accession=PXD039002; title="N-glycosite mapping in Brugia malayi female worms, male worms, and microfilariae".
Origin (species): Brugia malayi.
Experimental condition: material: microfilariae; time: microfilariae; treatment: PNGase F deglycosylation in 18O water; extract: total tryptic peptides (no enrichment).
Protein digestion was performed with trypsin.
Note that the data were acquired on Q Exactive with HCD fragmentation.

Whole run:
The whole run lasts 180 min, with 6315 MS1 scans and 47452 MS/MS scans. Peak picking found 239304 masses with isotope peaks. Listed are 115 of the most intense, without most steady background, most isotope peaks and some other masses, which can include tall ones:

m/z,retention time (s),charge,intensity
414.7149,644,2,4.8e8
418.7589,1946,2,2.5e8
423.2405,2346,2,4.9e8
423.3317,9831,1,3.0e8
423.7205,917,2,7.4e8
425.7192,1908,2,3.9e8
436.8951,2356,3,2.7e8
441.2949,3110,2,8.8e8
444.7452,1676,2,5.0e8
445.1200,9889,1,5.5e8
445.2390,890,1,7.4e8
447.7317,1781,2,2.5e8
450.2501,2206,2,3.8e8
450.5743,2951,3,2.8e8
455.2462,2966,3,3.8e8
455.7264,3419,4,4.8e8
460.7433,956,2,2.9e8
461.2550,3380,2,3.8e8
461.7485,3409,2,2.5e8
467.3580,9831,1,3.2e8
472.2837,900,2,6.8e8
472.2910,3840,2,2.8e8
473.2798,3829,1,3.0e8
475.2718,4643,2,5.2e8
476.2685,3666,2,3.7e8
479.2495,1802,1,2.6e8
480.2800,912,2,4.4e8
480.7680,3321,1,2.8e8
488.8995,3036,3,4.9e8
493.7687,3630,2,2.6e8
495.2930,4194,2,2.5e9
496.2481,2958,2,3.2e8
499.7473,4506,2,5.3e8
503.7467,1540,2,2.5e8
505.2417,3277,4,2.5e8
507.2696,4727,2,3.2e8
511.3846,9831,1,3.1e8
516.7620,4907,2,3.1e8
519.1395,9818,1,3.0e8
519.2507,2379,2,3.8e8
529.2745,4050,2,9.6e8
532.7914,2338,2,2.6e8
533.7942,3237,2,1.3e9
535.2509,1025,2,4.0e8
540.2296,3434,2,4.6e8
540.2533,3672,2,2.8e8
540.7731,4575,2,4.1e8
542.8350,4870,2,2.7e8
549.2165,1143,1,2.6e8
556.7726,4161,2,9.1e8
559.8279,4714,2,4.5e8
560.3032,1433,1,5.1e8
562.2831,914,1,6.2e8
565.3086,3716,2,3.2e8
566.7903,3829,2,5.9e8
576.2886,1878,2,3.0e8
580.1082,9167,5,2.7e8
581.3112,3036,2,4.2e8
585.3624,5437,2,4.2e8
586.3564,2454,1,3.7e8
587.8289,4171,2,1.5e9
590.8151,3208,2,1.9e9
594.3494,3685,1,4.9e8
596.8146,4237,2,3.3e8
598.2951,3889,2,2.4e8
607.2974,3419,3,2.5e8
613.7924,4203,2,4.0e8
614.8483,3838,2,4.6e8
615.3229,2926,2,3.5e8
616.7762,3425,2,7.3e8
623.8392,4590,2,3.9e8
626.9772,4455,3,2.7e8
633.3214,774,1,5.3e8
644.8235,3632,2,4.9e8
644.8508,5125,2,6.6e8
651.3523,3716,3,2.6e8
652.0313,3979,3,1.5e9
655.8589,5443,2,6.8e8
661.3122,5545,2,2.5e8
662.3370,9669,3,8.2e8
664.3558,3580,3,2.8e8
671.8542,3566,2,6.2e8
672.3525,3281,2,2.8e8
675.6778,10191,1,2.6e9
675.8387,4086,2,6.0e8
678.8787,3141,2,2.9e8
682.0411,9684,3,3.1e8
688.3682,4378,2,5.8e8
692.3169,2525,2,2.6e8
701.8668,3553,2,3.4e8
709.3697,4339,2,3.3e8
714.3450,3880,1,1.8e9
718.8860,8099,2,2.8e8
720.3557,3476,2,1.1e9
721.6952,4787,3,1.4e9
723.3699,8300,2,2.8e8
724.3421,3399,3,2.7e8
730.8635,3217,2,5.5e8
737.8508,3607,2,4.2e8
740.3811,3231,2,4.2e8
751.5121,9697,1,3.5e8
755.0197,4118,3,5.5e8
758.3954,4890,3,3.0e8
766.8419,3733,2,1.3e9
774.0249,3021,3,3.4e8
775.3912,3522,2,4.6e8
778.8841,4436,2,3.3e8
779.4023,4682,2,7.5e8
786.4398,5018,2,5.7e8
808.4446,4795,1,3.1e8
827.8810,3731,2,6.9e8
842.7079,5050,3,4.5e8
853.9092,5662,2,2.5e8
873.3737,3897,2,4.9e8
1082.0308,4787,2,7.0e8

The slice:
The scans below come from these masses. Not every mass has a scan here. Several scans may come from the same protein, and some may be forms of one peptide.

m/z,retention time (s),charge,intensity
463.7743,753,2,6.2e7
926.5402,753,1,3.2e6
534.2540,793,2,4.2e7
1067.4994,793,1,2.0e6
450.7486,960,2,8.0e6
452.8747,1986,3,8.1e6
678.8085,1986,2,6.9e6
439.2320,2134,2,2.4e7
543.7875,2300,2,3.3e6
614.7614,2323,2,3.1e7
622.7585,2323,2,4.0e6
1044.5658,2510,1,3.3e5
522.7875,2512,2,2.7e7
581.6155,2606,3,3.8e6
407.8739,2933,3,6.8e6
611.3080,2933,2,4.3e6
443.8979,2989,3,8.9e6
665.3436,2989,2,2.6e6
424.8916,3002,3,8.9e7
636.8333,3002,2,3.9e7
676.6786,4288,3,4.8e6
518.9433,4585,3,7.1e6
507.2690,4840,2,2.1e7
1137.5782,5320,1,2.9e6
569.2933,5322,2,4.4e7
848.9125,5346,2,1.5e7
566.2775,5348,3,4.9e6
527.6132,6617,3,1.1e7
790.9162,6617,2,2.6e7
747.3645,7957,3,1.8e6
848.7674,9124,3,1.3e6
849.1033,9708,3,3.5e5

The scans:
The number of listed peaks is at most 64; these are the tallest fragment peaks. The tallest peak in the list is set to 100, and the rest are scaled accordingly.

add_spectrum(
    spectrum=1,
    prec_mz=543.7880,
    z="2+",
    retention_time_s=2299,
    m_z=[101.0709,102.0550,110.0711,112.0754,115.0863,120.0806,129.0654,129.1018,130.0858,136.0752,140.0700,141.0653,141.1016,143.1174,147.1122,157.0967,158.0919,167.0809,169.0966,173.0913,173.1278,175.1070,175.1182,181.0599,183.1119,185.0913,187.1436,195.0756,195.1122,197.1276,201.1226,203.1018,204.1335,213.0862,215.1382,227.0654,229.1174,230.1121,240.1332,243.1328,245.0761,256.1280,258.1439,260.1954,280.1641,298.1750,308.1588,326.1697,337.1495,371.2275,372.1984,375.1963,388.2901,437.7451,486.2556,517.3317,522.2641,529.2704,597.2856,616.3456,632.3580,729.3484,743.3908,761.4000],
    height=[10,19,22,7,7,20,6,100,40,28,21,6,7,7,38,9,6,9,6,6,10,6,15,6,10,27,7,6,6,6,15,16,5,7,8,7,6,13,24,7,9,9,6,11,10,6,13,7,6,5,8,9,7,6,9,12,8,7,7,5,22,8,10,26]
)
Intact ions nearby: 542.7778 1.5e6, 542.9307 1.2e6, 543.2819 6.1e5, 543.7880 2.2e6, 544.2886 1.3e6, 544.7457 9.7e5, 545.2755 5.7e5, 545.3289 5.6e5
Putative peptide: (pyro)-QTIEDEKLK
Chance of being right: 99%
Other candidates: none found
From: Heat shock 70 kDa protein (HSP70, P27541)
Identified fragments: imm Q = 101.0709, imm E = 102.0550, y1-H2O = 129.1018, y1-NH3 = 130.0858, y1 = 147.1122, a2 = 185.0913, b2-H2O = 195.0756, b2 = 213.0862, y2 = 260.1954, a3 = 298.1750, b3-H2O = 308.1588, b3 = 326.1697, internal EKL = 371.2275, y6-H2O^2 = 372.1984, y3 = 388.2901, y7^2 = 437.7451, internal DEKL = 486.2556, y4 = 517.3317, y5 = 632.3580, y6-H2O = 743.3908, y6 = 761.4000

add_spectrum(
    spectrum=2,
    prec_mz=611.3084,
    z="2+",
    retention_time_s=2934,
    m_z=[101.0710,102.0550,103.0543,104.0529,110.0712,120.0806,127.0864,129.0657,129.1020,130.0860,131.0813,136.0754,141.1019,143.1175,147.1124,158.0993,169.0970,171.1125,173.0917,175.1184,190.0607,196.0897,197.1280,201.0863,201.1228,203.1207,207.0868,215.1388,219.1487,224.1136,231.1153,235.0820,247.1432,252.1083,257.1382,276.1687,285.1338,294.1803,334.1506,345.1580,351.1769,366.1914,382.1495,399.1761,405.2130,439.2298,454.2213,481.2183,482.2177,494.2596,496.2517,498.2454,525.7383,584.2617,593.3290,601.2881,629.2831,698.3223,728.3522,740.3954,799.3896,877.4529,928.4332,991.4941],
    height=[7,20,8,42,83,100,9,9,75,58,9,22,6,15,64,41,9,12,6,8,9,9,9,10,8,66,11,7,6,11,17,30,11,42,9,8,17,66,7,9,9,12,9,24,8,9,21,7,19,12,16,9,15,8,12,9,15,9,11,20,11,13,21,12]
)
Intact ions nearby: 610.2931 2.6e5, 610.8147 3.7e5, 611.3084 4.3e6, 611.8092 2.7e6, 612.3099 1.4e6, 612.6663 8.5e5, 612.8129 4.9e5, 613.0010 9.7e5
Putative peptide: MVNHFVAEFK
Chance of being right: 99%
Other candidates: none found
From: Heat shock 70 kDa protein (HSP70, P27541)
Identified fragments: imm E = 102.0550, imm M = 104.0529, imm H = 110.0712, imm F = 120.0806, y1-H2O = 129.1020, y1-NH3 = 130.0860, internal VA-CO = 143.1175, y1 = 147.1124, internal VA = 171.1125, internal AE-CO = 173.0917, internal AE = 201.0863, a2 = 203.1207, internal FV-CO = 219.1487, internal NH-CO = 224.1136, b2 = 231.1153, internal FV = 247.1432, internal NH = 252.1083, internal HF-CO = 257.1382, y2-H2O = 276.1687, internal HF = 285.1338, y2 = 294.1803, b3 = 345.1580, internal VNH = 351.1769, internal NHF = 399.1761, y3-H2O = 405.2130, y7^2 = 439.2298, a4 = 454.2213, b4 = 482.2177, y4 = 494.2596, y8^2 = 496.2517, internal VNHF = 498.2454, y5 = 593.3290, a5 = 601.2881, b5 = 629.2831, b6 = 728.3522, y6 = 740.3954, b7 = 799.3896, y7 = 877.4529, b8 = 928.4332, y8 = 991.4941

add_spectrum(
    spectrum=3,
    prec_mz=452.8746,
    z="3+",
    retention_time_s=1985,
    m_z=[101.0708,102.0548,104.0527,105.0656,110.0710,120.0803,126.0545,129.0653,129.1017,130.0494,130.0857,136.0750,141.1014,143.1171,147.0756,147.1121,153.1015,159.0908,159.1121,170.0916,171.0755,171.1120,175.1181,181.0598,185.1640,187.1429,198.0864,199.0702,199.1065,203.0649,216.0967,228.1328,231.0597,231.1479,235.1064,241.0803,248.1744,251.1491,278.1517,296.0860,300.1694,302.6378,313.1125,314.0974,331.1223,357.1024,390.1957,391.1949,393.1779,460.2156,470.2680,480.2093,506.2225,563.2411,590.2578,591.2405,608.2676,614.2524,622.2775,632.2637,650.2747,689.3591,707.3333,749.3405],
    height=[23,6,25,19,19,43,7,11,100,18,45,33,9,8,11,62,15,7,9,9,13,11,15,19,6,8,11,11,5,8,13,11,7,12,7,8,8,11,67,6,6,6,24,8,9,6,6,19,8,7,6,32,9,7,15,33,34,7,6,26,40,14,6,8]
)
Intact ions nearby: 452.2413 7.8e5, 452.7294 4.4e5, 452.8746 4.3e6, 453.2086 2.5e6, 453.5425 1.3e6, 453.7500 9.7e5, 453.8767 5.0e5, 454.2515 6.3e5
Putative peptide: KFDDGSVQSDMK
Chance of being right: 99%
Other candidates: none found
From: Heat shock 70 kDa protein (HSP70, P27541)
Identified fragments: imm Q = 101.0708, imm M = 104.0527, imm F = 120.0803, y1-H2O = 129.1017, y1-NH3 = 130.0857, y1 = 147.1121, internal QS-H2O = 198.0864, internal SD = 203.0649, internal QS = 216.0967, internal VQ = 228.1328, internal DD = 231.0597, a2 = 248.1744, y2 = 278.1517, internal QSD-H2O = 313.1125, internal QSD = 331.1223, b3 = 391.1949, y3 = 393.1779, y4 = 480.2093, b4 = 506.2225, b5 = 563.2411, y5-H2O = 590.2578, y5-NH3 = 591.2405, y5 = 608.2676, a6 = 622.2775, b6-H2O = 632.2637, b6 = 650.2747, y6 = 707.3333, b7 = 749.3405

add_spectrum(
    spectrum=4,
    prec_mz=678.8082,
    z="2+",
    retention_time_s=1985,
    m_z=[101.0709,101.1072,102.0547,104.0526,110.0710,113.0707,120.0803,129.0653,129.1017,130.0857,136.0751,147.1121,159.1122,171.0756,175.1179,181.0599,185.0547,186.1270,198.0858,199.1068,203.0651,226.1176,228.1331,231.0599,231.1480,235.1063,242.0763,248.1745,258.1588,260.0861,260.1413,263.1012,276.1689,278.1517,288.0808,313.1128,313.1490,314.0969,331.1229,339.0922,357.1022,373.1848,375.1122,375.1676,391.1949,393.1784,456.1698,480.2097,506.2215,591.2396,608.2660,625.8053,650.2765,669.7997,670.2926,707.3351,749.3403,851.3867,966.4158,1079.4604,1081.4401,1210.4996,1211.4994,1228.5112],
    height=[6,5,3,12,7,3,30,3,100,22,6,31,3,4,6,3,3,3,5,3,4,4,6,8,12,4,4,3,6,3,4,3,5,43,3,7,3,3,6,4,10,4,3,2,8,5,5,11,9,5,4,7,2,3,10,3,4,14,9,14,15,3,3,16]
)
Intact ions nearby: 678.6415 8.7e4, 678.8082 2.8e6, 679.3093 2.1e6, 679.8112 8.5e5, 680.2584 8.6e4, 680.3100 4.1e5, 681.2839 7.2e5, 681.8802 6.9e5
The same neutral mass as scan 3, at another charge and at about the same time. The peaks in common include scan 3's b6, b7, y1, y2, y3, y4, y5 and y6.
Putative peptide: KFDDGSVQSDMK
Chance of being right: 99%
Other candidates: none found
From: Heat shock 70 kDa protein (HSP70, P27541)
Identified fragments: imm Q = 101.0709, a1 = 101.1072, imm M = 104.0526, imm F = 120.0803, y1-H2O = 129.1017, y1-NH3 = 130.0857, y1 = 147.1121, internal SD-H2O = 185.0547, internal SD = 203.0651, internal VQ = 228.1331, internal DD = 231.0599, internal FD-CO = 235.1063, internal DGS-H2O = 242.0763, a2 = 248.1745, b2-H2O = 258.1588, internal DGS = 260.0861, y2-H2O = 260.1413, internal FD = 263.1012, b2 = 276.1689, y2 = 278.1517, internal DDG = 288.0808, internal QSD-H2O = 313.1128, internal QSD = 331.1229, b3-H2O = 373.1848, internal DDGS = 375.1122, y3-H2O = 375.1676, b3 = 391.1949, y3 = 393.1784, y4 = 480.2097, b4 = 506.2215, y5-NH3 = 591.2396, y5 = 608.2660, b6 = 650.2765, prec-H2O^2 = 669.7997, prec-NH3^2 = 670.2926, y6 = 707.3351, b7 = 749.3403, y8 = 851.3867, y9 = 966.4158, b10 = 1079.4604, y10 = 1081.4401, b11 = 1210.4996, b11+i = 1211.4994, y11 = 1228.5112

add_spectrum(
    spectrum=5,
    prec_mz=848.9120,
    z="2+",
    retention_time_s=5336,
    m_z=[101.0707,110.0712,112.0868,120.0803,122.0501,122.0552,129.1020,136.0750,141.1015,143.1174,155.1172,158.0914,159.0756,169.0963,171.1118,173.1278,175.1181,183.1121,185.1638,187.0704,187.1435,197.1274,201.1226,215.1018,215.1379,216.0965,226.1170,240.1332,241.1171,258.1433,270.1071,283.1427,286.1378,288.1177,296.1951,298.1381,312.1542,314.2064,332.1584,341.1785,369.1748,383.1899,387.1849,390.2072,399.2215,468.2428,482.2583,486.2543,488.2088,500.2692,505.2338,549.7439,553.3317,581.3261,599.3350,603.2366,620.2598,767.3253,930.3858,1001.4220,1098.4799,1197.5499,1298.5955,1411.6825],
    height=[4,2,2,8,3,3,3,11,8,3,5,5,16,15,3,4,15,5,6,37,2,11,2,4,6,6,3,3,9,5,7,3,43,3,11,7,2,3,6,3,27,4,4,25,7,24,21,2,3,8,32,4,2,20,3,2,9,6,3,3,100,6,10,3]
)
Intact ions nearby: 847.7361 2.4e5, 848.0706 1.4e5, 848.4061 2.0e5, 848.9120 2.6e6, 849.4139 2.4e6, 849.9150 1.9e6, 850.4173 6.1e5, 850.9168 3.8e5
Putative peptide: DAVITVPAYFN(deam)DSQR
Chance of being right: 99%
Other candidates: none found
From: Heat shock 70 kDa protein (HSP70, P27541)
Identified fragments: imm Q = 101.0707, imm R-NH3 = 112.0868, imm F = 120.0803, imm Y = 136.0750, internal PA-CO = 141.1015, internal AV-CO = 143.1174, y1-NH3 = 158.0914, a2 = 159.0756, internal PA = 169.0963, internal AV = 171.1118, internal TV-CO = 173.1278, y1 = 175.1181, internal TV-H2O = 183.1121, b2 = 187.0704, internal IT-CO = 187.1435, internal VP = 197.1274, internal TV = 201.1226, internal IT = 215.1379, internal SQ = 216.0965, a3 = 258.1433, b3 = 286.1378, internal VIT-H2O = 296.1951, internal VIT = 314.2064, internal PAY = 332.1584, y3 = 390.2072, b4 = 399.2215, b5-H2O = 482.2583, y4-NH3 = 488.2088, b5 = 500.2692, y4 = 505.2338, y9^2 = 549.7439, b6-H2O = 581.3261, b6 = 599.3350, y5-NH3 = 603.2366, y5 = 620.2598, y6 = 767.3253, y7 = 930.3858, y8 = 1001.4220, y9 = 1098.4799, y10 = 1197.5499, y11 = 1298.5955, y12 = 1411.6825

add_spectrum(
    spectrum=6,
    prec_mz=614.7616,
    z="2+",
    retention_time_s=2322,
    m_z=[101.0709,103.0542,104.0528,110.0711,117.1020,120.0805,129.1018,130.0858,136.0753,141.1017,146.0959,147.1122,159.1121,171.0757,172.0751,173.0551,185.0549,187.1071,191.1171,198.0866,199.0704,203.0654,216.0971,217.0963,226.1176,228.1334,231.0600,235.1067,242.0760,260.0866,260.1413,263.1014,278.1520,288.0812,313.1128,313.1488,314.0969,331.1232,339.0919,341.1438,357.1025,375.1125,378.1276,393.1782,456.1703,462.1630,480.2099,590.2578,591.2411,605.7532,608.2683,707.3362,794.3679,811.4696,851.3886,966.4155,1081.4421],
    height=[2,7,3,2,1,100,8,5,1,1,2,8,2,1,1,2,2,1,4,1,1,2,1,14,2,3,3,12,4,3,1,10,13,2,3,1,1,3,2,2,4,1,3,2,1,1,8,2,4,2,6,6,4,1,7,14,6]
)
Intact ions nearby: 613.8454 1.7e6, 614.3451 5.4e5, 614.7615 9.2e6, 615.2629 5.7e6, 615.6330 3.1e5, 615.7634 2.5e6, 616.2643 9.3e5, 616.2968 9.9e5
Compared with scan 4, the neutral mass is about 128.09 Da lighter. Recurring here: scan 4's y2, y3, y4, y5, y6, y8, y9 and y10. Moved by the same mass: scan 4's b3 to 263.1014 (b2 here), b4 to 378.1276 (b3 here).
Putative peptide: FDDGSVQSDMK
Chance of being right: 99%
Other candidates: none found
From: Heat shock 70 kDa protein (HSP70, P27541)
Identified fragments: imm Q = 101.0709, imm M = 104.0528, imm F = 120.0805, y1-H2O = 129.1018, y1-NH3 = 130.0858, y1 = 147.1122, internal SV-CO = 159.1121, internal DG = 173.0551, internal SD-H2O = 185.0549, internal SV = 187.1071, internal QS-H2O = 198.0866, internal SD = 203.0654, internal QS = 216.0971, internal VQ = 228.1334, internal DD = 231.0600, a2 = 235.1067, internal DGS-H2O = 242.0760, internal DGS = 260.0866, y2-H2O = 260.1413, b2 = 263.1014, y2 = 278.1520, internal DDG = 288.0812, internal QSD-H2O = 313.1128, internal QSD = 331.1232, internal DDGS = 375.1125, b3 = 378.1276, y3 = 393.1782, internal QSDM = 462.1630, y4 = 480.2099, y5-H2O = 590.2578, y5-NH3 = 591.2411, prec-H2O^2 = 605.7532, y5 = 608.2683, y6 = 707.3362, y7 = 794.3679, y8 = 851.3886, y9 = 966.4155, y10 = 1081.4421

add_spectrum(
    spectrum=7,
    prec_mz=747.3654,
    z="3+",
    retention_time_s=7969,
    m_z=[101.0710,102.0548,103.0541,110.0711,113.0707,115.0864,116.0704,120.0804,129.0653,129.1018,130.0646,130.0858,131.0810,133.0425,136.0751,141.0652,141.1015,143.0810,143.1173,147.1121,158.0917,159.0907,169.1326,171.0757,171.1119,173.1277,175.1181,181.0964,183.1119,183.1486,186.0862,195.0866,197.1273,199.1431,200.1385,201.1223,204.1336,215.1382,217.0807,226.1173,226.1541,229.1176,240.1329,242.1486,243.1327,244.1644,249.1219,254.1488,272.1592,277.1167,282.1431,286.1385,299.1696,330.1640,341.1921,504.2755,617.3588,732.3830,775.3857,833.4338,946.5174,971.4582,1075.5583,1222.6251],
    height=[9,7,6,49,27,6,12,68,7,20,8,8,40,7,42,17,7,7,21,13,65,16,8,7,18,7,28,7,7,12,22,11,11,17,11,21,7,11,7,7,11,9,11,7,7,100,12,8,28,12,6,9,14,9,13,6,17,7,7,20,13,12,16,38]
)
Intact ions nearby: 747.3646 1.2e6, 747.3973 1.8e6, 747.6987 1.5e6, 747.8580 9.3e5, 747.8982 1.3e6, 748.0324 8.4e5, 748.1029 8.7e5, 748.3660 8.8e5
Putative peptide: NAIGIDLGTTYSC(cam)VGVFMHGK
Chance of being right: 90%
Other candidates: none found
From: Heat shock 70 kDa protein (HSP70, P27541)
Identified fragments: imm H = 110.0711, imm F = 120.0804, y1-H2O = 129.1018, y1-NH3 = 130.0858, imm C(cam) = 133.0425, imm Y = 136.0751, y1 = 147.1121, a2 = 158.0917, b2 = 186.0862, y2 = 204.1336, internal AIG = 242.1486, internal LGT-H2O = 254.1488, internal LGT = 272.1592, b3-NH3 = 282.1431, internal GID = 286.1385, b3 = 299.1696, y3 = 341.1921, y7 = 775.3857, y18^2 = 971.4582

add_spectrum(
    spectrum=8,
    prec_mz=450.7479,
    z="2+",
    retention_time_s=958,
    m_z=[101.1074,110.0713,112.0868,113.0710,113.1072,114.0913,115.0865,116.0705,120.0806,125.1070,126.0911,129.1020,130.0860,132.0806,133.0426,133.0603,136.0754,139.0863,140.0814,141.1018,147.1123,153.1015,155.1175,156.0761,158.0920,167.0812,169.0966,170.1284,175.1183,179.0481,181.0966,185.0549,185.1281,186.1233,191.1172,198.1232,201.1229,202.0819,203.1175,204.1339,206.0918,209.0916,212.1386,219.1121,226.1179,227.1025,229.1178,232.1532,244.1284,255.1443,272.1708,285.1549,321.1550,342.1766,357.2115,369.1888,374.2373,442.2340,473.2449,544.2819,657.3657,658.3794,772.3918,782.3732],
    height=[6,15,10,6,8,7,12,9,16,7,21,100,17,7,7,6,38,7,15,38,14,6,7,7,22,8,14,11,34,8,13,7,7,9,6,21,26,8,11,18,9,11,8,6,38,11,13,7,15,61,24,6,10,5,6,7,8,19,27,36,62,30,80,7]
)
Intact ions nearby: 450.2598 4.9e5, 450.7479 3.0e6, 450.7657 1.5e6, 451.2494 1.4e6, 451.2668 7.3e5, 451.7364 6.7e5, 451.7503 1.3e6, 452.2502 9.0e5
Putative peptide: KDLASNPR
Chance of being right: 99%
Other candidates: none found
From: Heat shock 70 kDa protein (HSP70, P27541)
Identified fragments: a1 = 101.1074, imm R-NH3 = 112.0868, y1-NH3 = 158.0920, y1 = 175.1183, internal LA = 185.1281, internal DL-CO = 201.1229, internal SN = 202.0819, b2-H2O = 226.1179, b2-NH3 = 227.1025, internal DL = 229.1178, b2 = 244.1284, y2-NH3 = 255.1443, y2 = 272.1708, b3 = 357.2115, y3-NH3 = 369.1888, prec-NH3^2 = 442.2340, y4 = 473.2449, y5 = 544.2819, y6 = 657.3657, y7 = 772.3918

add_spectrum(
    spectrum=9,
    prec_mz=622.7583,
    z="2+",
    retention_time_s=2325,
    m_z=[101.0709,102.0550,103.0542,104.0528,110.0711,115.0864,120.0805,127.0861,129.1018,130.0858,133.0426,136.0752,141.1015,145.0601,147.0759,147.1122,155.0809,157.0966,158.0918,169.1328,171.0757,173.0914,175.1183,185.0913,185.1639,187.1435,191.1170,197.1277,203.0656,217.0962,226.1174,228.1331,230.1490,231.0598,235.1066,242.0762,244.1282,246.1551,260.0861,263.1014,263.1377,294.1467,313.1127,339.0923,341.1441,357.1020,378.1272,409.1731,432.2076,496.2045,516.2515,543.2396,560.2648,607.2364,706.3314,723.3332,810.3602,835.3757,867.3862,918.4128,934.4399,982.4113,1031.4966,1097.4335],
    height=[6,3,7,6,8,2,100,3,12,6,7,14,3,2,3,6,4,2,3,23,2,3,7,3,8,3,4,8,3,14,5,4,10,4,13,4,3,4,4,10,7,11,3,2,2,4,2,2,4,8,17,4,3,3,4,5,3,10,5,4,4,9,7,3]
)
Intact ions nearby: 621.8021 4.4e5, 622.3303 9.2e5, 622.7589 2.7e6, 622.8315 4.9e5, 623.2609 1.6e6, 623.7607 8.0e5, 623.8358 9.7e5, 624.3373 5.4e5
Relative to scan 6, this peptide measures about 15.99 Da heavier. Recurring here: scan 6's b2, b3 and y1. Shifted by that mass: scan 6's y2 to 294.1467, y3 to 409.1731, y4 to 496.2045, y6 to 723.3332, y7 to 810.3602.
Putative peptide: FDDGSVQSDM(ox)K
Chance of being right: 99%
Other candidates: none found
From: Heat shock 70 kDa protein (HSP70, P27541)
Identified fragments: imm Q = 101.0709, imm M = 104.0528, imm F = 120.0805, y1-H2O = 129.1018, y1-NH3 = 130.0858, internal GS = 145.0601, y1 = 147.1122, internal SD = 203.0656, internal GSV-H2O = 226.1174, internal VQ = 228.1331, y2-CH4SO = 230.1490, internal DD = 231.0598, a2 = 235.1066, internal DGS-H2O = 242.0762, internal GSV = 244.1282, internal DGS = 260.0861, b2 = 263.1014, y2 = 294.1467, b3 = 378.1272, y3 = 409.1731, y4-CH4SO = 432.2076, y4 = 496.2045, y5-CH4SO = 560.2648, y5-NH3 = 607.2364, y6 = 723.3332, y7 = 810.3602, y8 = 867.3862, y9-CH4SO = 918.4128, y9 = 982.4113, y10 = 1097.4335

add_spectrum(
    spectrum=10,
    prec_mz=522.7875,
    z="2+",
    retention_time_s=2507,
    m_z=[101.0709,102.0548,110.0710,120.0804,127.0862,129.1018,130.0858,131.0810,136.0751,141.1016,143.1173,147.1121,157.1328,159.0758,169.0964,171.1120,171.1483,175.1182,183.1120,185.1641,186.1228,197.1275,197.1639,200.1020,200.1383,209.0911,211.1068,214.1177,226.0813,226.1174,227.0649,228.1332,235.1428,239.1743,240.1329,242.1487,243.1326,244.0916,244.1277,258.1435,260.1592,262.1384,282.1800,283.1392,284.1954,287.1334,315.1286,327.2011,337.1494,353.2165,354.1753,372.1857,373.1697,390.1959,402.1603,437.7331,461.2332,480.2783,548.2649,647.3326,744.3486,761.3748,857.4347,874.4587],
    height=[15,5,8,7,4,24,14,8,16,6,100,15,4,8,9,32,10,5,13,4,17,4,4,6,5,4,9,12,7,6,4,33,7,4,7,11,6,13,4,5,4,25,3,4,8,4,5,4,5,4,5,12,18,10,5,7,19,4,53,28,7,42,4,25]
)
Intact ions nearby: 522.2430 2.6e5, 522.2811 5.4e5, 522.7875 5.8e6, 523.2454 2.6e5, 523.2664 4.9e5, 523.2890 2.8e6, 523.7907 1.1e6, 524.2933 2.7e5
Putative peptide: GILNVSAQDK
Chance of being right: 99%
Other candidates: none found
From: Heat shock 70 kDa protein (HSP70, P27541)
Identified fragments: imm Q = 101.0709, y1-H2O = 129.1018, y1-NH3 = 130.0858, internal SA-CO = 131.0810, a2 = 143.1173, y1 = 147.1121, internal SA = 159.0758, b2 = 171.1120, internal NV-CO = 186.1228, internal AQ = 200.1020, internal LN-CO = 200.1383, internal NV = 214.1177, internal LN = 228.1332, internal VSA-H2O = 240.1329, internal QD = 244.0916, y2-H2O = 244.1277, internal VSA = 258.1435, y2 = 262.1384, b3 = 284.1954, internal SAQ = 287.1334, internal AQD = 315.1286, internal LNV = 327.2011, y3-H2O = 372.1857, y3-NH3 = 373.1697, y3 = 390.1959, internal SAQD = 402.1603, y8^2 = 437.7331, y4 = 461.2332, b5-NH3 = 480.2783, y5 = 548.2649, y6 = 647.3326, y7-NH3 = 744.3486, y7 = 761.3748, y8-NH3 = 857.4347, y8 = 874.4587

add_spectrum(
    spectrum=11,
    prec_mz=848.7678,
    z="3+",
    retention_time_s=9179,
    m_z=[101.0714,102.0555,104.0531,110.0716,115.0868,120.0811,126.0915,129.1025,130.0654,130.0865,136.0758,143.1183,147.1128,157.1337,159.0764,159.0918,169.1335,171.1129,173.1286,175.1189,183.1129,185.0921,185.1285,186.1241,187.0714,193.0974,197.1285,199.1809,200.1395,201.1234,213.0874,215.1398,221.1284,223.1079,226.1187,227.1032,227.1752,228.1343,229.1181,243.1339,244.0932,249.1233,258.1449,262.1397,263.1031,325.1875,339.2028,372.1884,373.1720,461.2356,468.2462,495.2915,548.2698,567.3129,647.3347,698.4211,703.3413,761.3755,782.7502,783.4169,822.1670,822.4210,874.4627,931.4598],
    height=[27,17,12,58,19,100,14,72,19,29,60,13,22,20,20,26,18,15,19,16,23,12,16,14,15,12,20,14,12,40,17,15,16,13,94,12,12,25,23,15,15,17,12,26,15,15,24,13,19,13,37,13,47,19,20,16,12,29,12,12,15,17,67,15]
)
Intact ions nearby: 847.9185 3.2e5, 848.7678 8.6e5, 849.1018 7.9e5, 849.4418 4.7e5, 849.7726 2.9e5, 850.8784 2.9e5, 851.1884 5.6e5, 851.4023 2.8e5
Compared with scan 10, this peptide measures about 1499.72 Da heavier. Shared peaks include that scan's y1, y2, y4, y5, y6, y7 and y8.
Putative peptide: GVPQIEVTFDIDAN(deam)GILNVSAQDK
Chance of being right: 70%
Other candidates: another sequence or form (prob. 30%)
From: Heat shock 70 kDa protein (HSP70, P27541), if the peptide is right
Identified fragments: imm Q = 101.0714, imm E = 102.0555, imm F = 120.0811, a2 = 129.1025, y1-NH3 = 130.0865, y1 = 147.1128, internal AN(deam)G = 244.0932, internal VSA = 258.1449, y2 = 262.1397, internal VPQ = 325.1875, internal PQI = 339.2028, y3-H2O = 372.1884, y3-NH3 = 373.1720, y4 = 461.2356, internal PQIE = 468.2462, b5 = 495.2915, y5 = 548.2698, internal PQIEV = 567.3129, y6 = 647.3347, y7 = 761.3755, y8 = 874.4627

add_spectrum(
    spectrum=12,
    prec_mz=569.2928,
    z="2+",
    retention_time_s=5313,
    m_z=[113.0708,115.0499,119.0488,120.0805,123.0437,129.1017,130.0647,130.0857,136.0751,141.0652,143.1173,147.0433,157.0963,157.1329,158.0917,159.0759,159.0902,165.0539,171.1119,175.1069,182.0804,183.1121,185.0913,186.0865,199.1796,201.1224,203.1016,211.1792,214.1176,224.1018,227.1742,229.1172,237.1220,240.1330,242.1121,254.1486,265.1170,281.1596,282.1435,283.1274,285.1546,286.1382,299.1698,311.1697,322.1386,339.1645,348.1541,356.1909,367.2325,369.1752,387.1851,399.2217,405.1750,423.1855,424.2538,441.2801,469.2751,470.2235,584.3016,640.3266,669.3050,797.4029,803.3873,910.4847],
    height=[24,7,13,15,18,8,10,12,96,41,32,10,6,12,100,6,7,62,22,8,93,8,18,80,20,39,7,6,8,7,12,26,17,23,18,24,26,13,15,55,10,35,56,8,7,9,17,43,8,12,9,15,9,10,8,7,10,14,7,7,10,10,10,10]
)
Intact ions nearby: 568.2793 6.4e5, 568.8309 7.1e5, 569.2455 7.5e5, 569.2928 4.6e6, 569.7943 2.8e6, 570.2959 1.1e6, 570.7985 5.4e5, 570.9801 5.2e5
Putative peptide: NAIGIDLGTTY
Chance of being right: 99%
Other candidates: none found
From: Heat shock 70 kDa protein (HSP70, P27541)
Identified fragments: imm Y = 136.0751, internal GT-H2O = 141.0652, internal IG-CO = 143.1173, a2 = 158.0917, internal GT = 159.0759, internal IG = 171.1119, internal TT-CO = 175.1069, y1 = 182.0804, internal TT-H2O = 185.0913, b2 = 186.0865, internal ID-CO = 201.1224, internal TT = 203.1016, internal ID = 229.1172, y2-H2O = 265.1170, b3-H2O = 281.1596, b3-NH3 = 282.1435, y2 = 283.1274, internal GID = 286.1382, b3 = 299.1698, b4-NH3 = 339.1645, b4 = 356.1909, internal DLGT = 387.1851, internal IGID = 399.2217, y4-H2O = 423.1855, a5 = 441.2801, b5 = 469.2751, b6 = 584.3016, y6 = 669.3050

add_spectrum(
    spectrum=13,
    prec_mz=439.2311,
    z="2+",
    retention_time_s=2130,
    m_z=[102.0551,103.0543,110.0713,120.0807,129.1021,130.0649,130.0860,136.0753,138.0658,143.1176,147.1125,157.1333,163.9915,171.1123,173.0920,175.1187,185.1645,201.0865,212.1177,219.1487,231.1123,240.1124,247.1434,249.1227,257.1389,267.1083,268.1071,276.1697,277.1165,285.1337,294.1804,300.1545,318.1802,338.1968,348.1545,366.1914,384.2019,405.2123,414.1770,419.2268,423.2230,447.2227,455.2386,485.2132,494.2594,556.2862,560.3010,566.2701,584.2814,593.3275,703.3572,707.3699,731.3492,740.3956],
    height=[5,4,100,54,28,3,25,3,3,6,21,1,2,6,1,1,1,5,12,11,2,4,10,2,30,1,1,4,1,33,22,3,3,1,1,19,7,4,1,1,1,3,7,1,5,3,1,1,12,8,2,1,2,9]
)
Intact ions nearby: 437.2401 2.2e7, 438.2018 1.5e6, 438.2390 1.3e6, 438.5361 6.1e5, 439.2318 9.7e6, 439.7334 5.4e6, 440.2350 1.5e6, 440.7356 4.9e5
Compared with scan 2, the neutral mass is about 344.15 Da lighter. Shared peaks include scan 2's y1, y2, y4, y5 and y6. Moved by the same mass: scan 2's b5 to 285.1337 (b2 here), b6 to 384.2019 (b3 here), b7 to 455.2386 (b4 here), b8 to 584.2814 (b5 here).
Putative peptide: HFVAEFK
Chance of being right: 99%
Other candidates: none found
From: Heat shock 70 kDa protein (HSP70, P27541)
Identified fragments: imm E = 102.0551, imm H = 110.0713, imm F = 120.0807, y1-H2O = 129.1021, y1-NH3 = 130.0860, internal VA-CO = 143.1176, y1 = 147.1125, internal VA = 171.1123, internal AE-CO = 173.0920, internal AE = 201.0865, internal FV-CO = 219.1487, internal FV = 247.1434, internal EF-CO = 249.1227, a2 = 257.1389, y2-H2O = 276.1697, internal EF = 277.1165, b2 = 285.1337, y2 = 294.1804, internal VAE = 300.1545, internal FVA = 318.1802, internal AEF = 348.1545, b3-H2O = 366.1914, b3 = 384.2019, y3-H2O = 405.2123, y3 = 423.2230, internal FVAE = 447.2227, b4 = 455.2386, y4 = 494.2594, a5 = 556.2862, b5-H2O = 566.2701, b5 = 584.2814, y5 = 593.3275, a6 = 703.3572, b6 = 731.3492, y6 = 740.3956

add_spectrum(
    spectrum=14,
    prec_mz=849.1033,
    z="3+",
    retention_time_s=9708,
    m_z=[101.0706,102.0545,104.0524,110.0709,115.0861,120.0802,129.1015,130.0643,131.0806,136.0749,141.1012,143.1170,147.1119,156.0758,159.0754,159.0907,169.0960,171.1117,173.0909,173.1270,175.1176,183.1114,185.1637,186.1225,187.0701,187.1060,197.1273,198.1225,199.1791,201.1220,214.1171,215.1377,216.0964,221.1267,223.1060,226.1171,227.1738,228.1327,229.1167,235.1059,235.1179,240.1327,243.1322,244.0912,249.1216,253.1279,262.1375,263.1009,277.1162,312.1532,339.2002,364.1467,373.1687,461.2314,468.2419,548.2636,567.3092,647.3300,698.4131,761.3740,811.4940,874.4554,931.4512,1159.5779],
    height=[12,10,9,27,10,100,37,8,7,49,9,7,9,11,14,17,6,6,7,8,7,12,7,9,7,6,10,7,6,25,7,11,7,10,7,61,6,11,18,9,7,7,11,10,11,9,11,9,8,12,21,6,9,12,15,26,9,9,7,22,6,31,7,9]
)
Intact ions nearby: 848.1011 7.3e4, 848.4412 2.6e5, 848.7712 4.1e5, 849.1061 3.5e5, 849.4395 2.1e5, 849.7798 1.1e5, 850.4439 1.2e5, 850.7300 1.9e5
Putative peptide: GVPQIEVTFDIDAN(deam)GILNVSAQDK picked at isotope +1
Chance of being right: 85%
Other candidates: another sequence or form (prob. 15%)
From: Heat shock 70 kDa protein (HSP70, P27541)
Identified fragments: imm Q = 101.0706, imm E = 102.0545, imm F = 120.0802, a2 = 129.1015, y1 = 147.1119, internal AN(deam)G = 244.0912, y2 = 262.1375, internal PQI = 339.2002, internal TFD = 364.1467, y3-NH3 = 373.1687, y4 = 461.2314, internal PQIE = 468.2419, y5 = 548.2636, internal PQIEV = 567.3092, y6 = 647.3300, y7 = 761.3740, y8 = 874.4554, y11 = 1159.5779

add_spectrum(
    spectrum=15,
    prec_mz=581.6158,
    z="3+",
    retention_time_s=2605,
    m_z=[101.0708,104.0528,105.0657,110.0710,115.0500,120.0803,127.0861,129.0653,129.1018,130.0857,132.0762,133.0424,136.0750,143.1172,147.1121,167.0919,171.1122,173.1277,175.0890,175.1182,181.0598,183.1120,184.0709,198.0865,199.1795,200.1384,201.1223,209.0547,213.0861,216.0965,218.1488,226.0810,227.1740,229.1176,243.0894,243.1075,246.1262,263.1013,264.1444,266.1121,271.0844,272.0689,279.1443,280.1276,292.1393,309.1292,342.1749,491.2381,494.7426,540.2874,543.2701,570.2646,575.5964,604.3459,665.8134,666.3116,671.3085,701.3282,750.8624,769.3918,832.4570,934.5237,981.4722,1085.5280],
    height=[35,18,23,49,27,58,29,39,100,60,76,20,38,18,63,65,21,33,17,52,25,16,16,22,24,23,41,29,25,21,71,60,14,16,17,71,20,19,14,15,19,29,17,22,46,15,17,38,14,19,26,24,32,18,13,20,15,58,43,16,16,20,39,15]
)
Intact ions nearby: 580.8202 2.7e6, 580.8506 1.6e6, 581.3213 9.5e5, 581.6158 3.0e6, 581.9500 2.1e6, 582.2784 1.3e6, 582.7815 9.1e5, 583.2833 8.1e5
Putative peptide: NQVAMNPH(cam)NTVFDAK
Chance of being right: 65%
Other candidates: another sequence or form (prob. 35%)
From: a variant or close relative of Heat shock 70 kDa protein (HSP70, P27541), if the peptide is right
Identified fragments: imm Q = 101.0708, imm M = 104.0528, imm H = 110.0710, imm F = 120.0803, y1-H2O = 129.1018, y1-NH3 = 130.0857, y1 = 147.1121, y3^2 = 167.0919, y2-H2O = 200.1384, y2-NH3 = 201.1223, y2 = 218.1488, b2-NH3 = 226.0810, b2 = 243.1075, b3 = 342.1749, y8^2 = 494.7426, y9^2 = 543.2701, y11^2 = 665.8134, y11^2+i = 666.3116, y12^2 = 701.3282, y13^2 = 750.8624, y9 = 1085.5280

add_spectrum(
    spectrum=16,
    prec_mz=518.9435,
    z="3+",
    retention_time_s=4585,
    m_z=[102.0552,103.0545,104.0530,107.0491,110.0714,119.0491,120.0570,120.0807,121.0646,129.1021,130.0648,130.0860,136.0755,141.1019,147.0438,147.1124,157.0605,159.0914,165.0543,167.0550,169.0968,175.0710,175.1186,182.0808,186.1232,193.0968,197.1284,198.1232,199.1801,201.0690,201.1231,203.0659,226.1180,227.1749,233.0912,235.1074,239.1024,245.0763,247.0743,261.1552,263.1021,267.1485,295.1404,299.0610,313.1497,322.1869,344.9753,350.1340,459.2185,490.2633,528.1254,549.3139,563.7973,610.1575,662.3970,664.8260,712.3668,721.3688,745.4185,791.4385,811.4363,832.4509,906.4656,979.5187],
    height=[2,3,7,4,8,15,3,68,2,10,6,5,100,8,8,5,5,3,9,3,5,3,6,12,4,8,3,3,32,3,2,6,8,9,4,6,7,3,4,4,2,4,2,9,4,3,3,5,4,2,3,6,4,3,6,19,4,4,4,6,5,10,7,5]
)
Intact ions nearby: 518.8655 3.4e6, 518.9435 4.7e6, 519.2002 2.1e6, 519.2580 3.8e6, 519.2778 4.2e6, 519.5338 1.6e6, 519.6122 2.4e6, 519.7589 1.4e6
Putative peptide: LLSDFFSGK(cam)ELNK
Chance of being right: 60%
Other candidates: LLSDFFSGKE(cam)LNK (prob. 10%); another sequence or form (prob. 30%)
From: Heat shock 70 kDa protein (HSP70, P27541), if the peptide is right
Identified fragments, taking the likeliest candidate: imm E = 102.0552, imm F = 120.0807, y1-H2O = 129.1021, y1-NH3 = 130.0860, y1 = 147.1124, a2 = 199.1801, b2 = 227.1749, y2 = 261.1552, internal SDF = 350.1340, internal SGK(cam)E = 459.2185, y8^2 = 490.2633, y9^2 = 563.7973, y11^2 = 664.8260, y12-H2O^2 = 712.3668, y12^2 = 721.3688, y6 = 745.4185, y7 = 832.4509, y8 = 979.5187

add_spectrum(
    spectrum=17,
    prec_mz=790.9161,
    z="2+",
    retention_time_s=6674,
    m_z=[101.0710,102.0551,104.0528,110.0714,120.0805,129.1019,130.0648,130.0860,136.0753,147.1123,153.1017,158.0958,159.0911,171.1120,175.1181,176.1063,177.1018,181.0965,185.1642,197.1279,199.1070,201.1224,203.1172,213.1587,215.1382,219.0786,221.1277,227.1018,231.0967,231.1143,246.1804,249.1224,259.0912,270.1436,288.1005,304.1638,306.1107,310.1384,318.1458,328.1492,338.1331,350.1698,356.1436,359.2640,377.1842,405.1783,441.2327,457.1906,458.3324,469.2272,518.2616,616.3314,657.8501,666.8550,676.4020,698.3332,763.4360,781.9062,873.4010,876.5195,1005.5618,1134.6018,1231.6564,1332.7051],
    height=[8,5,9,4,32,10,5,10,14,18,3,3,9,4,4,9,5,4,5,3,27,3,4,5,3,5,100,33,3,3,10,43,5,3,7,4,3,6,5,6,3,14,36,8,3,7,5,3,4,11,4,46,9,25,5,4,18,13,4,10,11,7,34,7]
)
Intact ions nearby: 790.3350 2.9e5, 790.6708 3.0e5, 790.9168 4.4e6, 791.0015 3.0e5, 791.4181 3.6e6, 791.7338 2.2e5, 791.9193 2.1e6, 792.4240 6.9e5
Putative peptide: TFTPEEISSMVLVK
Chance of being right: 99%
Other candidates: none found
From: Heat shock 70 kDa protein (HSP70, P27541)
Identified fragments: imm E = 102.0551, imm M = 104.0528, imm F = 120.0805, y1-H2O = 129.1019, y1-NH3 = 130.0860, y1 = 147.1123, internal TP-CO = 171.1120, internal TP-H2O = 181.0965, internal VL-CO = 185.1642, internal TP = 199.1070, internal IS = 201.1224, internal VL = 213.1587, internal SM = 219.0786, a2 = 221.1277, internal PE = 227.1018, internal EE-CO = 231.0967, b2-H2O = 231.1143, y2 = 246.1804, b2 = 249.1224, internal EE = 259.0912, internal SSM-H2O = 288.1005, internal SSM = 306.1107, internal TPE-H2O = 310.1384, internal SMV = 318.1458, internal TPE = 328.1492, internal PEE-H2O = 338.1331, b3 = 350.1698, internal PEE = 356.1436, y3 = 359.2640, internal SSMV = 405.1783, internal TPEE = 457.1906, y4 = 458.3324, internal PEEI = 469.2272, y11^2 = 616.3314, y12-H2O^2 = 657.8501, y12^2 = 666.8550, y6 = 676.4020, y7 = 763.4360, prec-H2O^2 = 781.9062, y8 = 876.5195, y9 = 1005.5618, y10 = 1134.6018, y11 = 1231.6564, y12 = 1332.7051

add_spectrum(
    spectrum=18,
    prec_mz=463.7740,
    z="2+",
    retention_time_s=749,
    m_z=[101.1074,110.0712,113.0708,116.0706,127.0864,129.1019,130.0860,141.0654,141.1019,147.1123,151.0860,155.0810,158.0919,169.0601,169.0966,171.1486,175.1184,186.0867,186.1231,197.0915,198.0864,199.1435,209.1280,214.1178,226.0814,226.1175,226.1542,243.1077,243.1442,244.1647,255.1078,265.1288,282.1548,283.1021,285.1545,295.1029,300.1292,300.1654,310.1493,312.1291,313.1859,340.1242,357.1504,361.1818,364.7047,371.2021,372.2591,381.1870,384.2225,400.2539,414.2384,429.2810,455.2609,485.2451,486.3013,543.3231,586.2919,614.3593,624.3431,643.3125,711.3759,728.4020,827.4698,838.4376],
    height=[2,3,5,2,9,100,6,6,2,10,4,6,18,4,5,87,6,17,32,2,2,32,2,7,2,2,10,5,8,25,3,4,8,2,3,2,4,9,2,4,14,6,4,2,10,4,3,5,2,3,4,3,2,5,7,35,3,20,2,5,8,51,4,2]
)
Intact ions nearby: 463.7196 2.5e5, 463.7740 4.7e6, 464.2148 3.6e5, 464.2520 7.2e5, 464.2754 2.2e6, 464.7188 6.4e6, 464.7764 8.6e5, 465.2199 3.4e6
Putative peptide: VVNAGGGKPK
Chance of being right: 99%
Other candidates: none found
From: Heat shock 70 kDa protein (HSP70, P27541)
Identified fragments: imm K = 101.1074, y1-H2O = 129.1019, y1-NH3 = 130.0860, y1 = 147.1123, internal NA-CO = 158.0919, a2 = 171.1486, internal NA = 186.0867, internal GK = 186.1231, b2 = 199.1435, internal VN = 214.1178, y2-H2O = 226.1542, internal NAG = 243.1077, internal GGK = 243.1442, y2 = 244.1647, internal VNA = 285.1545, internal NAGG = 300.1292, internal GGGK = 300.1654, b3 = 313.1859, y8^2 = 364.7047, y3 = 372.2591, b4 = 384.2225, y9^2 = 414.2384, y4 = 429.2810, prec-NH3^2 = 455.2609, y5 = 486.3013, y6 = 543.3231, y7 = 614.3593, y8-NH3 = 711.3759, y8 = 728.4020, y9 = 827.4698

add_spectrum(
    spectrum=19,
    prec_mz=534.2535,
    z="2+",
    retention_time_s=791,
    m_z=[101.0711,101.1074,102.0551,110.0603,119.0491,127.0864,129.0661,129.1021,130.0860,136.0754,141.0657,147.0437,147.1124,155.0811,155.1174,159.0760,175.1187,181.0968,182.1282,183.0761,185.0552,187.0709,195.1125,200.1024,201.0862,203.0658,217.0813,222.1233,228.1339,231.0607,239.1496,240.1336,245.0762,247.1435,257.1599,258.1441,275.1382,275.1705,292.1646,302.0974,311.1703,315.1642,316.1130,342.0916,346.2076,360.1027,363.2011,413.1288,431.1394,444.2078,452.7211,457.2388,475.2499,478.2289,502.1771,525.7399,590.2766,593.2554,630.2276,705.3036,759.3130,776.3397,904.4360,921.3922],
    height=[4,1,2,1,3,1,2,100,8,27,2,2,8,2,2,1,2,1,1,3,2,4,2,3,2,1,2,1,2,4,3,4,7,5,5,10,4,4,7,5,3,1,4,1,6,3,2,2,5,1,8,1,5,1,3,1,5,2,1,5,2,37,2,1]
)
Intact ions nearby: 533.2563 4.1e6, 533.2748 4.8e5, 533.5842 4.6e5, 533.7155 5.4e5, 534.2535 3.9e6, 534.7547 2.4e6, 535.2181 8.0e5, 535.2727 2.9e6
Putative peptide: YKADDEAQK
Chance of being right: 99%
Other candidates: none found
From: Heat shock 70 kDa protein (HSP70, P27541)
Identified fragments: imm Q = 101.0711, imm K = 101.1074, imm E = 102.0551, y1-H2O = 129.1021, y1-NH3 = 130.0860, imm Y = 136.0754, y1 = 147.1124, internal AD-CO = 159.0760, internal EA-H2O = 183.0761, internal AD = 187.0709, internal AQ = 200.1024, internal EA = 201.0862, internal DD-CO = 203.0658, internal DE-CO = 217.0813, internal DD = 231.0607, internal DE = 245.0762, y2-H2O = 257.1599, y2-NH3 = 258.1441, b2-NH3 = 275.1382, y2 = 275.1705, b2 = 292.1646, internal ADD = 302.0974, internal KAD = 315.1642, internal DEA = 316.1130, internal DDE-H2O = 342.0916, y3 = 346.2076, internal DDE = 360.1027, b3 = 363.2011, internal ADDE = 431.1394, y8-NH3^2 = 444.2078, y8^2 = 452.7211, y4-H2O = 457.2388, y4 = 475.2499, b4 = 478.2289, prec-NH3^2 = 525.7399, y5 = 590.2766, b5 = 593.2554, y6 = 705.3036, y7-NH3 = 759.3130, y7 = 776.3397, y8 = 904.4360, b8 = 921.3922

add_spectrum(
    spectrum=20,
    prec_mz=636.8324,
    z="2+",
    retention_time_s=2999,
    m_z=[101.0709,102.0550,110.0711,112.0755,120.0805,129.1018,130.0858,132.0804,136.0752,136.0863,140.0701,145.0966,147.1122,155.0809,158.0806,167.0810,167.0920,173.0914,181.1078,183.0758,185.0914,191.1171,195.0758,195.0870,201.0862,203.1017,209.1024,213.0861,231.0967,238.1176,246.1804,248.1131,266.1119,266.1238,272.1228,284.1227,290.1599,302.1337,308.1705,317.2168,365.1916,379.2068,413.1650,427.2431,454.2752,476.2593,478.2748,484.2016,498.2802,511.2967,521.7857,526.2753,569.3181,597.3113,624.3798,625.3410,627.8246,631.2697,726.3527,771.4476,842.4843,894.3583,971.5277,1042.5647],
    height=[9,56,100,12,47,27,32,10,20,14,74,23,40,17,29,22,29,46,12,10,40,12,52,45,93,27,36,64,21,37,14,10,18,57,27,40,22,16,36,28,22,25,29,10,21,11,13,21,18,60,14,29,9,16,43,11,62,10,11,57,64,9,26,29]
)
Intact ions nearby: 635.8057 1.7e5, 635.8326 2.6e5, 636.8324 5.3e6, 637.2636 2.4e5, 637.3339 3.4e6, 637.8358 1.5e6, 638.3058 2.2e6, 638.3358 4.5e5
Putative peptide: ETAEAFLGHAVK
Chance of being right: 99%
Other candidates: none found
From: Heat shock 70 kDa protein (HSP70, P27541)
Identified fragments: a1 = 102.0550, imm H = 110.0711, imm F = 120.0805, y1-H2O = 129.1018, y1-NH3 = 130.0858, internal TA-CO = 145.0966, y1 = 147.1122, internal TA-H2O = 155.0809, internal GH-CO = 167.0920, internal TA = 173.0914, internal HA-CO = 181.1078, internal AE-H2O = 183.0758, internal GH = 195.0870, internal AE = 201.0862, a2 = 203.1017, internal HA = 209.1024, b2-H2O = 213.0861, b2 = 231.0967, y2 = 246.1804, internal GHA = 266.1238, internal AEA = 272.1228, b3-H2O = 284.1227, b3 = 302.1337, internal LGH = 308.1705, y3 = 317.2168, internal GHAV = 365.1916, internal LGHA = 379.2068, b4-H2O = 413.1650, y4 = 454.2752, b5-H2O = 484.2016, y5 = 511.2967, y10^2 = 521.7857, y6 = 624.3798, prec-H2O^2 = 627.8246, b6-H2O = 631.2697, y7 = 771.4476, y8 = 842.4843, y9 = 971.5277, y10 = 1042.5647

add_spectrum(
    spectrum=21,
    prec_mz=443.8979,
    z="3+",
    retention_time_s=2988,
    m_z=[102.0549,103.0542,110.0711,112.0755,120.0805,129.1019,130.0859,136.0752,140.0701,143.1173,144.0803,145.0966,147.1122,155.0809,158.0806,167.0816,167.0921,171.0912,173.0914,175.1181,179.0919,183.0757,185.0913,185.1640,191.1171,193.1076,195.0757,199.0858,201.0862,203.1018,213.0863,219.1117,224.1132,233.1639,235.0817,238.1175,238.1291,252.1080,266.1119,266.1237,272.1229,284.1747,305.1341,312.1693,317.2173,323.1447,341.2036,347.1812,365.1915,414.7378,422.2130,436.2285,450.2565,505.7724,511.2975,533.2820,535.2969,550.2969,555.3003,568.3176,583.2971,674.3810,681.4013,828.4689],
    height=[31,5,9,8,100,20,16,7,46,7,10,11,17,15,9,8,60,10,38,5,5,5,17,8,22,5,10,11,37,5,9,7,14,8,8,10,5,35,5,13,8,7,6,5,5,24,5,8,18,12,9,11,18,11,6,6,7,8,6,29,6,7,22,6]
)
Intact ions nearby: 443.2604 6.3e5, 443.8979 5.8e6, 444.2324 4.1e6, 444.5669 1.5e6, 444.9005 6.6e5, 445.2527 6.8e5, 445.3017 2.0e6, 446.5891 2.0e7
Compared with scan 20, the neutral mass is about 57.02 Da heavier. The peaks in common include scan 20's y1 and y3. Shifted by that mass, divided by the ion's charge: that scan's y4 to 511.2975, y5 to 568.3176, y6 to 681.4013, y7 to 828.4689, y10^2 to 550.2969.
Putative peptide: ETAEAFLGH(cam)AVK
Chance of being right: 90%
Other candidates: none found
From: Heat shock 70 kDa protein (HSP70, P27541)
Identified fragments: a1 = 102.0549, imm H = 110.0711, imm F = 120.0805, y1-H2O = 129.1019, y1-NH3 = 130.0859, y1 = 147.1122, a2 = 203.1018, b2-H2O = 213.0863, internal AEA = 272.1229, y3 = 317.2173, internal GH(cam)A = 323.1447, y6^2 = 341.2036, internal LGH(cam) = 365.1915, y7^2 = 414.7378, internal GH(cam)AV = 422.2130, internal LGH(cam)A = 436.2285, y8^2 = 450.2565, y9-H2O^2 = 505.7724, y4 = 511.2975, y10^2 = 550.2969, y5 = 568.3176, y6 = 681.4013, y7 = 828.4689

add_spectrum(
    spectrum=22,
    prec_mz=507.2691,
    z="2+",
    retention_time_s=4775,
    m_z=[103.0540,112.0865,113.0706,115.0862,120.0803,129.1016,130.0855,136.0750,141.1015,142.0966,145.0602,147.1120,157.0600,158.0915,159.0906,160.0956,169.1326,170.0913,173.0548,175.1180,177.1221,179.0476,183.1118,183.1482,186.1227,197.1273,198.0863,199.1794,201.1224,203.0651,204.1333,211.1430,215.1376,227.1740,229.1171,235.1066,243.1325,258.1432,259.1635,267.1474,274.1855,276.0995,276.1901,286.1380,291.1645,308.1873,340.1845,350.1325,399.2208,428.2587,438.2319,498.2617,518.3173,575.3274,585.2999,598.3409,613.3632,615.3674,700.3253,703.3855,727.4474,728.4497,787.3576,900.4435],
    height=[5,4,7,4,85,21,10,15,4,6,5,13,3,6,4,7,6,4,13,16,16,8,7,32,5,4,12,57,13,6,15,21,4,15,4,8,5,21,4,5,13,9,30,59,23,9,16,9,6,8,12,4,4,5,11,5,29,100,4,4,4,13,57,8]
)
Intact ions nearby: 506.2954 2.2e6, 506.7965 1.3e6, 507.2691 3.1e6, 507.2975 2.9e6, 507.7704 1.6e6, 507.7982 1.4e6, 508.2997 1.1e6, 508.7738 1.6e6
Putative peptide: LLSDFFSGK
Chance of being right: 99%
Other candidates: none found
From: Heat shock 70 kDa protein (HSP70, P27541)
Identified fragments: imm F = 120.0803, y1-H2O = 129.1016, y1-NH3 = 130.0855, y1 = 147.1120, y2-H2O = 186.1227, a2 = 199.1794, y2 = 204.1333, b2 = 227.1740, y3 = 291.1645, internal SDF = 350.1325, y4 = 438.2319, prec-H2O^2 = 498.2617, y5 = 585.2999, y6 = 700.3253, y7 = 787.3576, y8 = 900.4435

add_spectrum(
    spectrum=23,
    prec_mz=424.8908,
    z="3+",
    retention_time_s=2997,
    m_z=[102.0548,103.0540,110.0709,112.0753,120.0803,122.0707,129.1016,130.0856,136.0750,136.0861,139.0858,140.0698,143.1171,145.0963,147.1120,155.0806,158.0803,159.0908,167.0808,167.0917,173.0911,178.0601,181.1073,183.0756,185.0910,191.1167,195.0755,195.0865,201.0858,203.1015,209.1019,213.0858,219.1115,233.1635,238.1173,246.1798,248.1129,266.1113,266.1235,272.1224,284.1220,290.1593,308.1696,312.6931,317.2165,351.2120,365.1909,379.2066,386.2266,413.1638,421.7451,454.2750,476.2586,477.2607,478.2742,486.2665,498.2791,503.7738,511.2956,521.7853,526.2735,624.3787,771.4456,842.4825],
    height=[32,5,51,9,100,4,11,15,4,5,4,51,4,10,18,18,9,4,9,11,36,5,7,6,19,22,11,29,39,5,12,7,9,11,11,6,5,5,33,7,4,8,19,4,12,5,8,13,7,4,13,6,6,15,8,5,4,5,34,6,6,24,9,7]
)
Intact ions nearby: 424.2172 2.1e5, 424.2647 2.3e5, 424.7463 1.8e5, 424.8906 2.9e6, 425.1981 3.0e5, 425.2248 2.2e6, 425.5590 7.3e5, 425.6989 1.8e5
Same neutral mass as scan 20, in a different charge state and at about the same time. Recurring here: scan 20's y2, y3, y4, y5, y6, y7, y8 and y10^2.
Putative peptide: ETAEAFLGHAVK
Chance of being right: 99%
Other candidates: none found
From: Heat shock 70 kDa protein (HSP70, P27541)
Identified fragments: a1 = 102.0548, imm H = 110.0709, imm F = 120.0803, y1-H2O = 129.1016, y1-NH3 = 130.0856, internal TA-CO = 145.0963, y1 = 147.1120, internal TA-H2O = 155.0806, internal GH-CO = 167.0917, internal TA = 173.0911, internal HA-CO = 181.1073, internal AE-H2O = 183.0756, internal AF-CO = 191.1167, internal GH = 195.0865, internal AE = 201.0858, a2 = 203.1015, internal HA = 209.1019, b2-H2O = 213.0858, internal AF = 219.1115, y2 = 246.1798, internal GHA = 266.1235, internal AEA = 272.1224, b3-H2O = 284.1220, internal LGH = 308.1696, y6^2 = 312.6931, y3 = 317.2165, internal GHAV = 365.1909, internal LGHA = 379.2066, y7^2 = 386.2266, b4-H2O = 413.1638, y8^2 = 421.7451, y4 = 454.2750, y9-H2O^2 = 477.2607, y9^2 = 486.2665, y5 = 511.2956, y10^2 = 521.7853, y6 = 624.3787, y7 = 771.4456, y8 = 842.4825

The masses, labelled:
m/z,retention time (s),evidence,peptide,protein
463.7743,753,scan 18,VVNAGGGKPK,HSP70
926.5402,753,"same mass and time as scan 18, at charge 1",VVNAGGGKPK,HSP70
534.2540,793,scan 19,YKADDEAQK,HSP70
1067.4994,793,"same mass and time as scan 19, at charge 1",YKADDEAQK,HSP70
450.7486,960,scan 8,KDLASNPR,HSP70
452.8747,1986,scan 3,KFDDGSVQSDMK,HSP70
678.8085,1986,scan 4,KFDDGSVQSDMK,HSP70
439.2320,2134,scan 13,HFVAEFK,HSP70
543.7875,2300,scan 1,(pyro)-QTIEDEKLK,HSP70
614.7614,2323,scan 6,FDDGSVQSDMK,HSP70
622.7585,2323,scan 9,FDDGSVQSDM(ox)K,HSP70
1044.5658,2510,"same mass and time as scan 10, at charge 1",GILNVSAQDK,HSP70
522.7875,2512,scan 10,GILNVSAQDK,HSP70
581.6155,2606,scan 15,NQVAMNPH(cam)NTVFDAK (uncertain),"a variant or close relative of HSP70, if the peptide is right"
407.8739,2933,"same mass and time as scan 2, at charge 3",MVNHFVAEFK,HSP70
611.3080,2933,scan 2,MVNHFVAEFK,HSP70
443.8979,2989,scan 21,ETAEAFLGH(cam)AVK,HSP70
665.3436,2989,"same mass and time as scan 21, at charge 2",ETAEAFLGH(cam)AVK,HSP70
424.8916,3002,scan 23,ETAEAFLGHAVK,HSP70
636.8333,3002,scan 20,ETAEAFLGHAVK,HSP70
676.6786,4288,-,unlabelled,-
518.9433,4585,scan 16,LLSDFFSGK(cam)ELNK (uncertain),"HSP70, if the peptide is right"
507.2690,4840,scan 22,LLSDFFSGK,HSP70
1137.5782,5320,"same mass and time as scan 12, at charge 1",NAIGIDLGTTY,HSP70
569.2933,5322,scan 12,NAIGIDLGTTY,HSP70
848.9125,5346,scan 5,DAVITVPAYFN(deam)DSQR,HSP70
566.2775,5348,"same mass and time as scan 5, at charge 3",DAVITVPAYFN(deam)DSQR,HSP70
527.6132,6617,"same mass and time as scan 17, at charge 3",TFTPEEISSMVLVK,HSP70
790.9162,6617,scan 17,TFTPEEISSMVLVK,HSP70
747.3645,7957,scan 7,NAIGIDLGTTYSC(cam)VGVFMHGK,HSP70
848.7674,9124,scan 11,GVPQIEVTFDIDAN(deam)GILNVSAQDK (uncertain),"HSP70, if the peptide is right"
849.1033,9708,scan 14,GVPQIEVTFDIDAN(deam)GILNVSAQDK picked at isotope +1,HSP70

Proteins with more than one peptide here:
- Scans 1, 2, 3, 4, 5, 6, 7, 8, 9, 10, 12, 13, 14, 17, 18, 19, 20, 21, 22 and 23: 16 peptides of Heat shock 70 kDa protein (HSP70, P27541). These scans cover residues 4-24, 76-87, 93-102, 113-126, 129-155, 236-245, 250-257, 348-356, 469-492, 524-532 and 550-558 of its 644 residues. Scans 11, 15 and 16 may belong here too.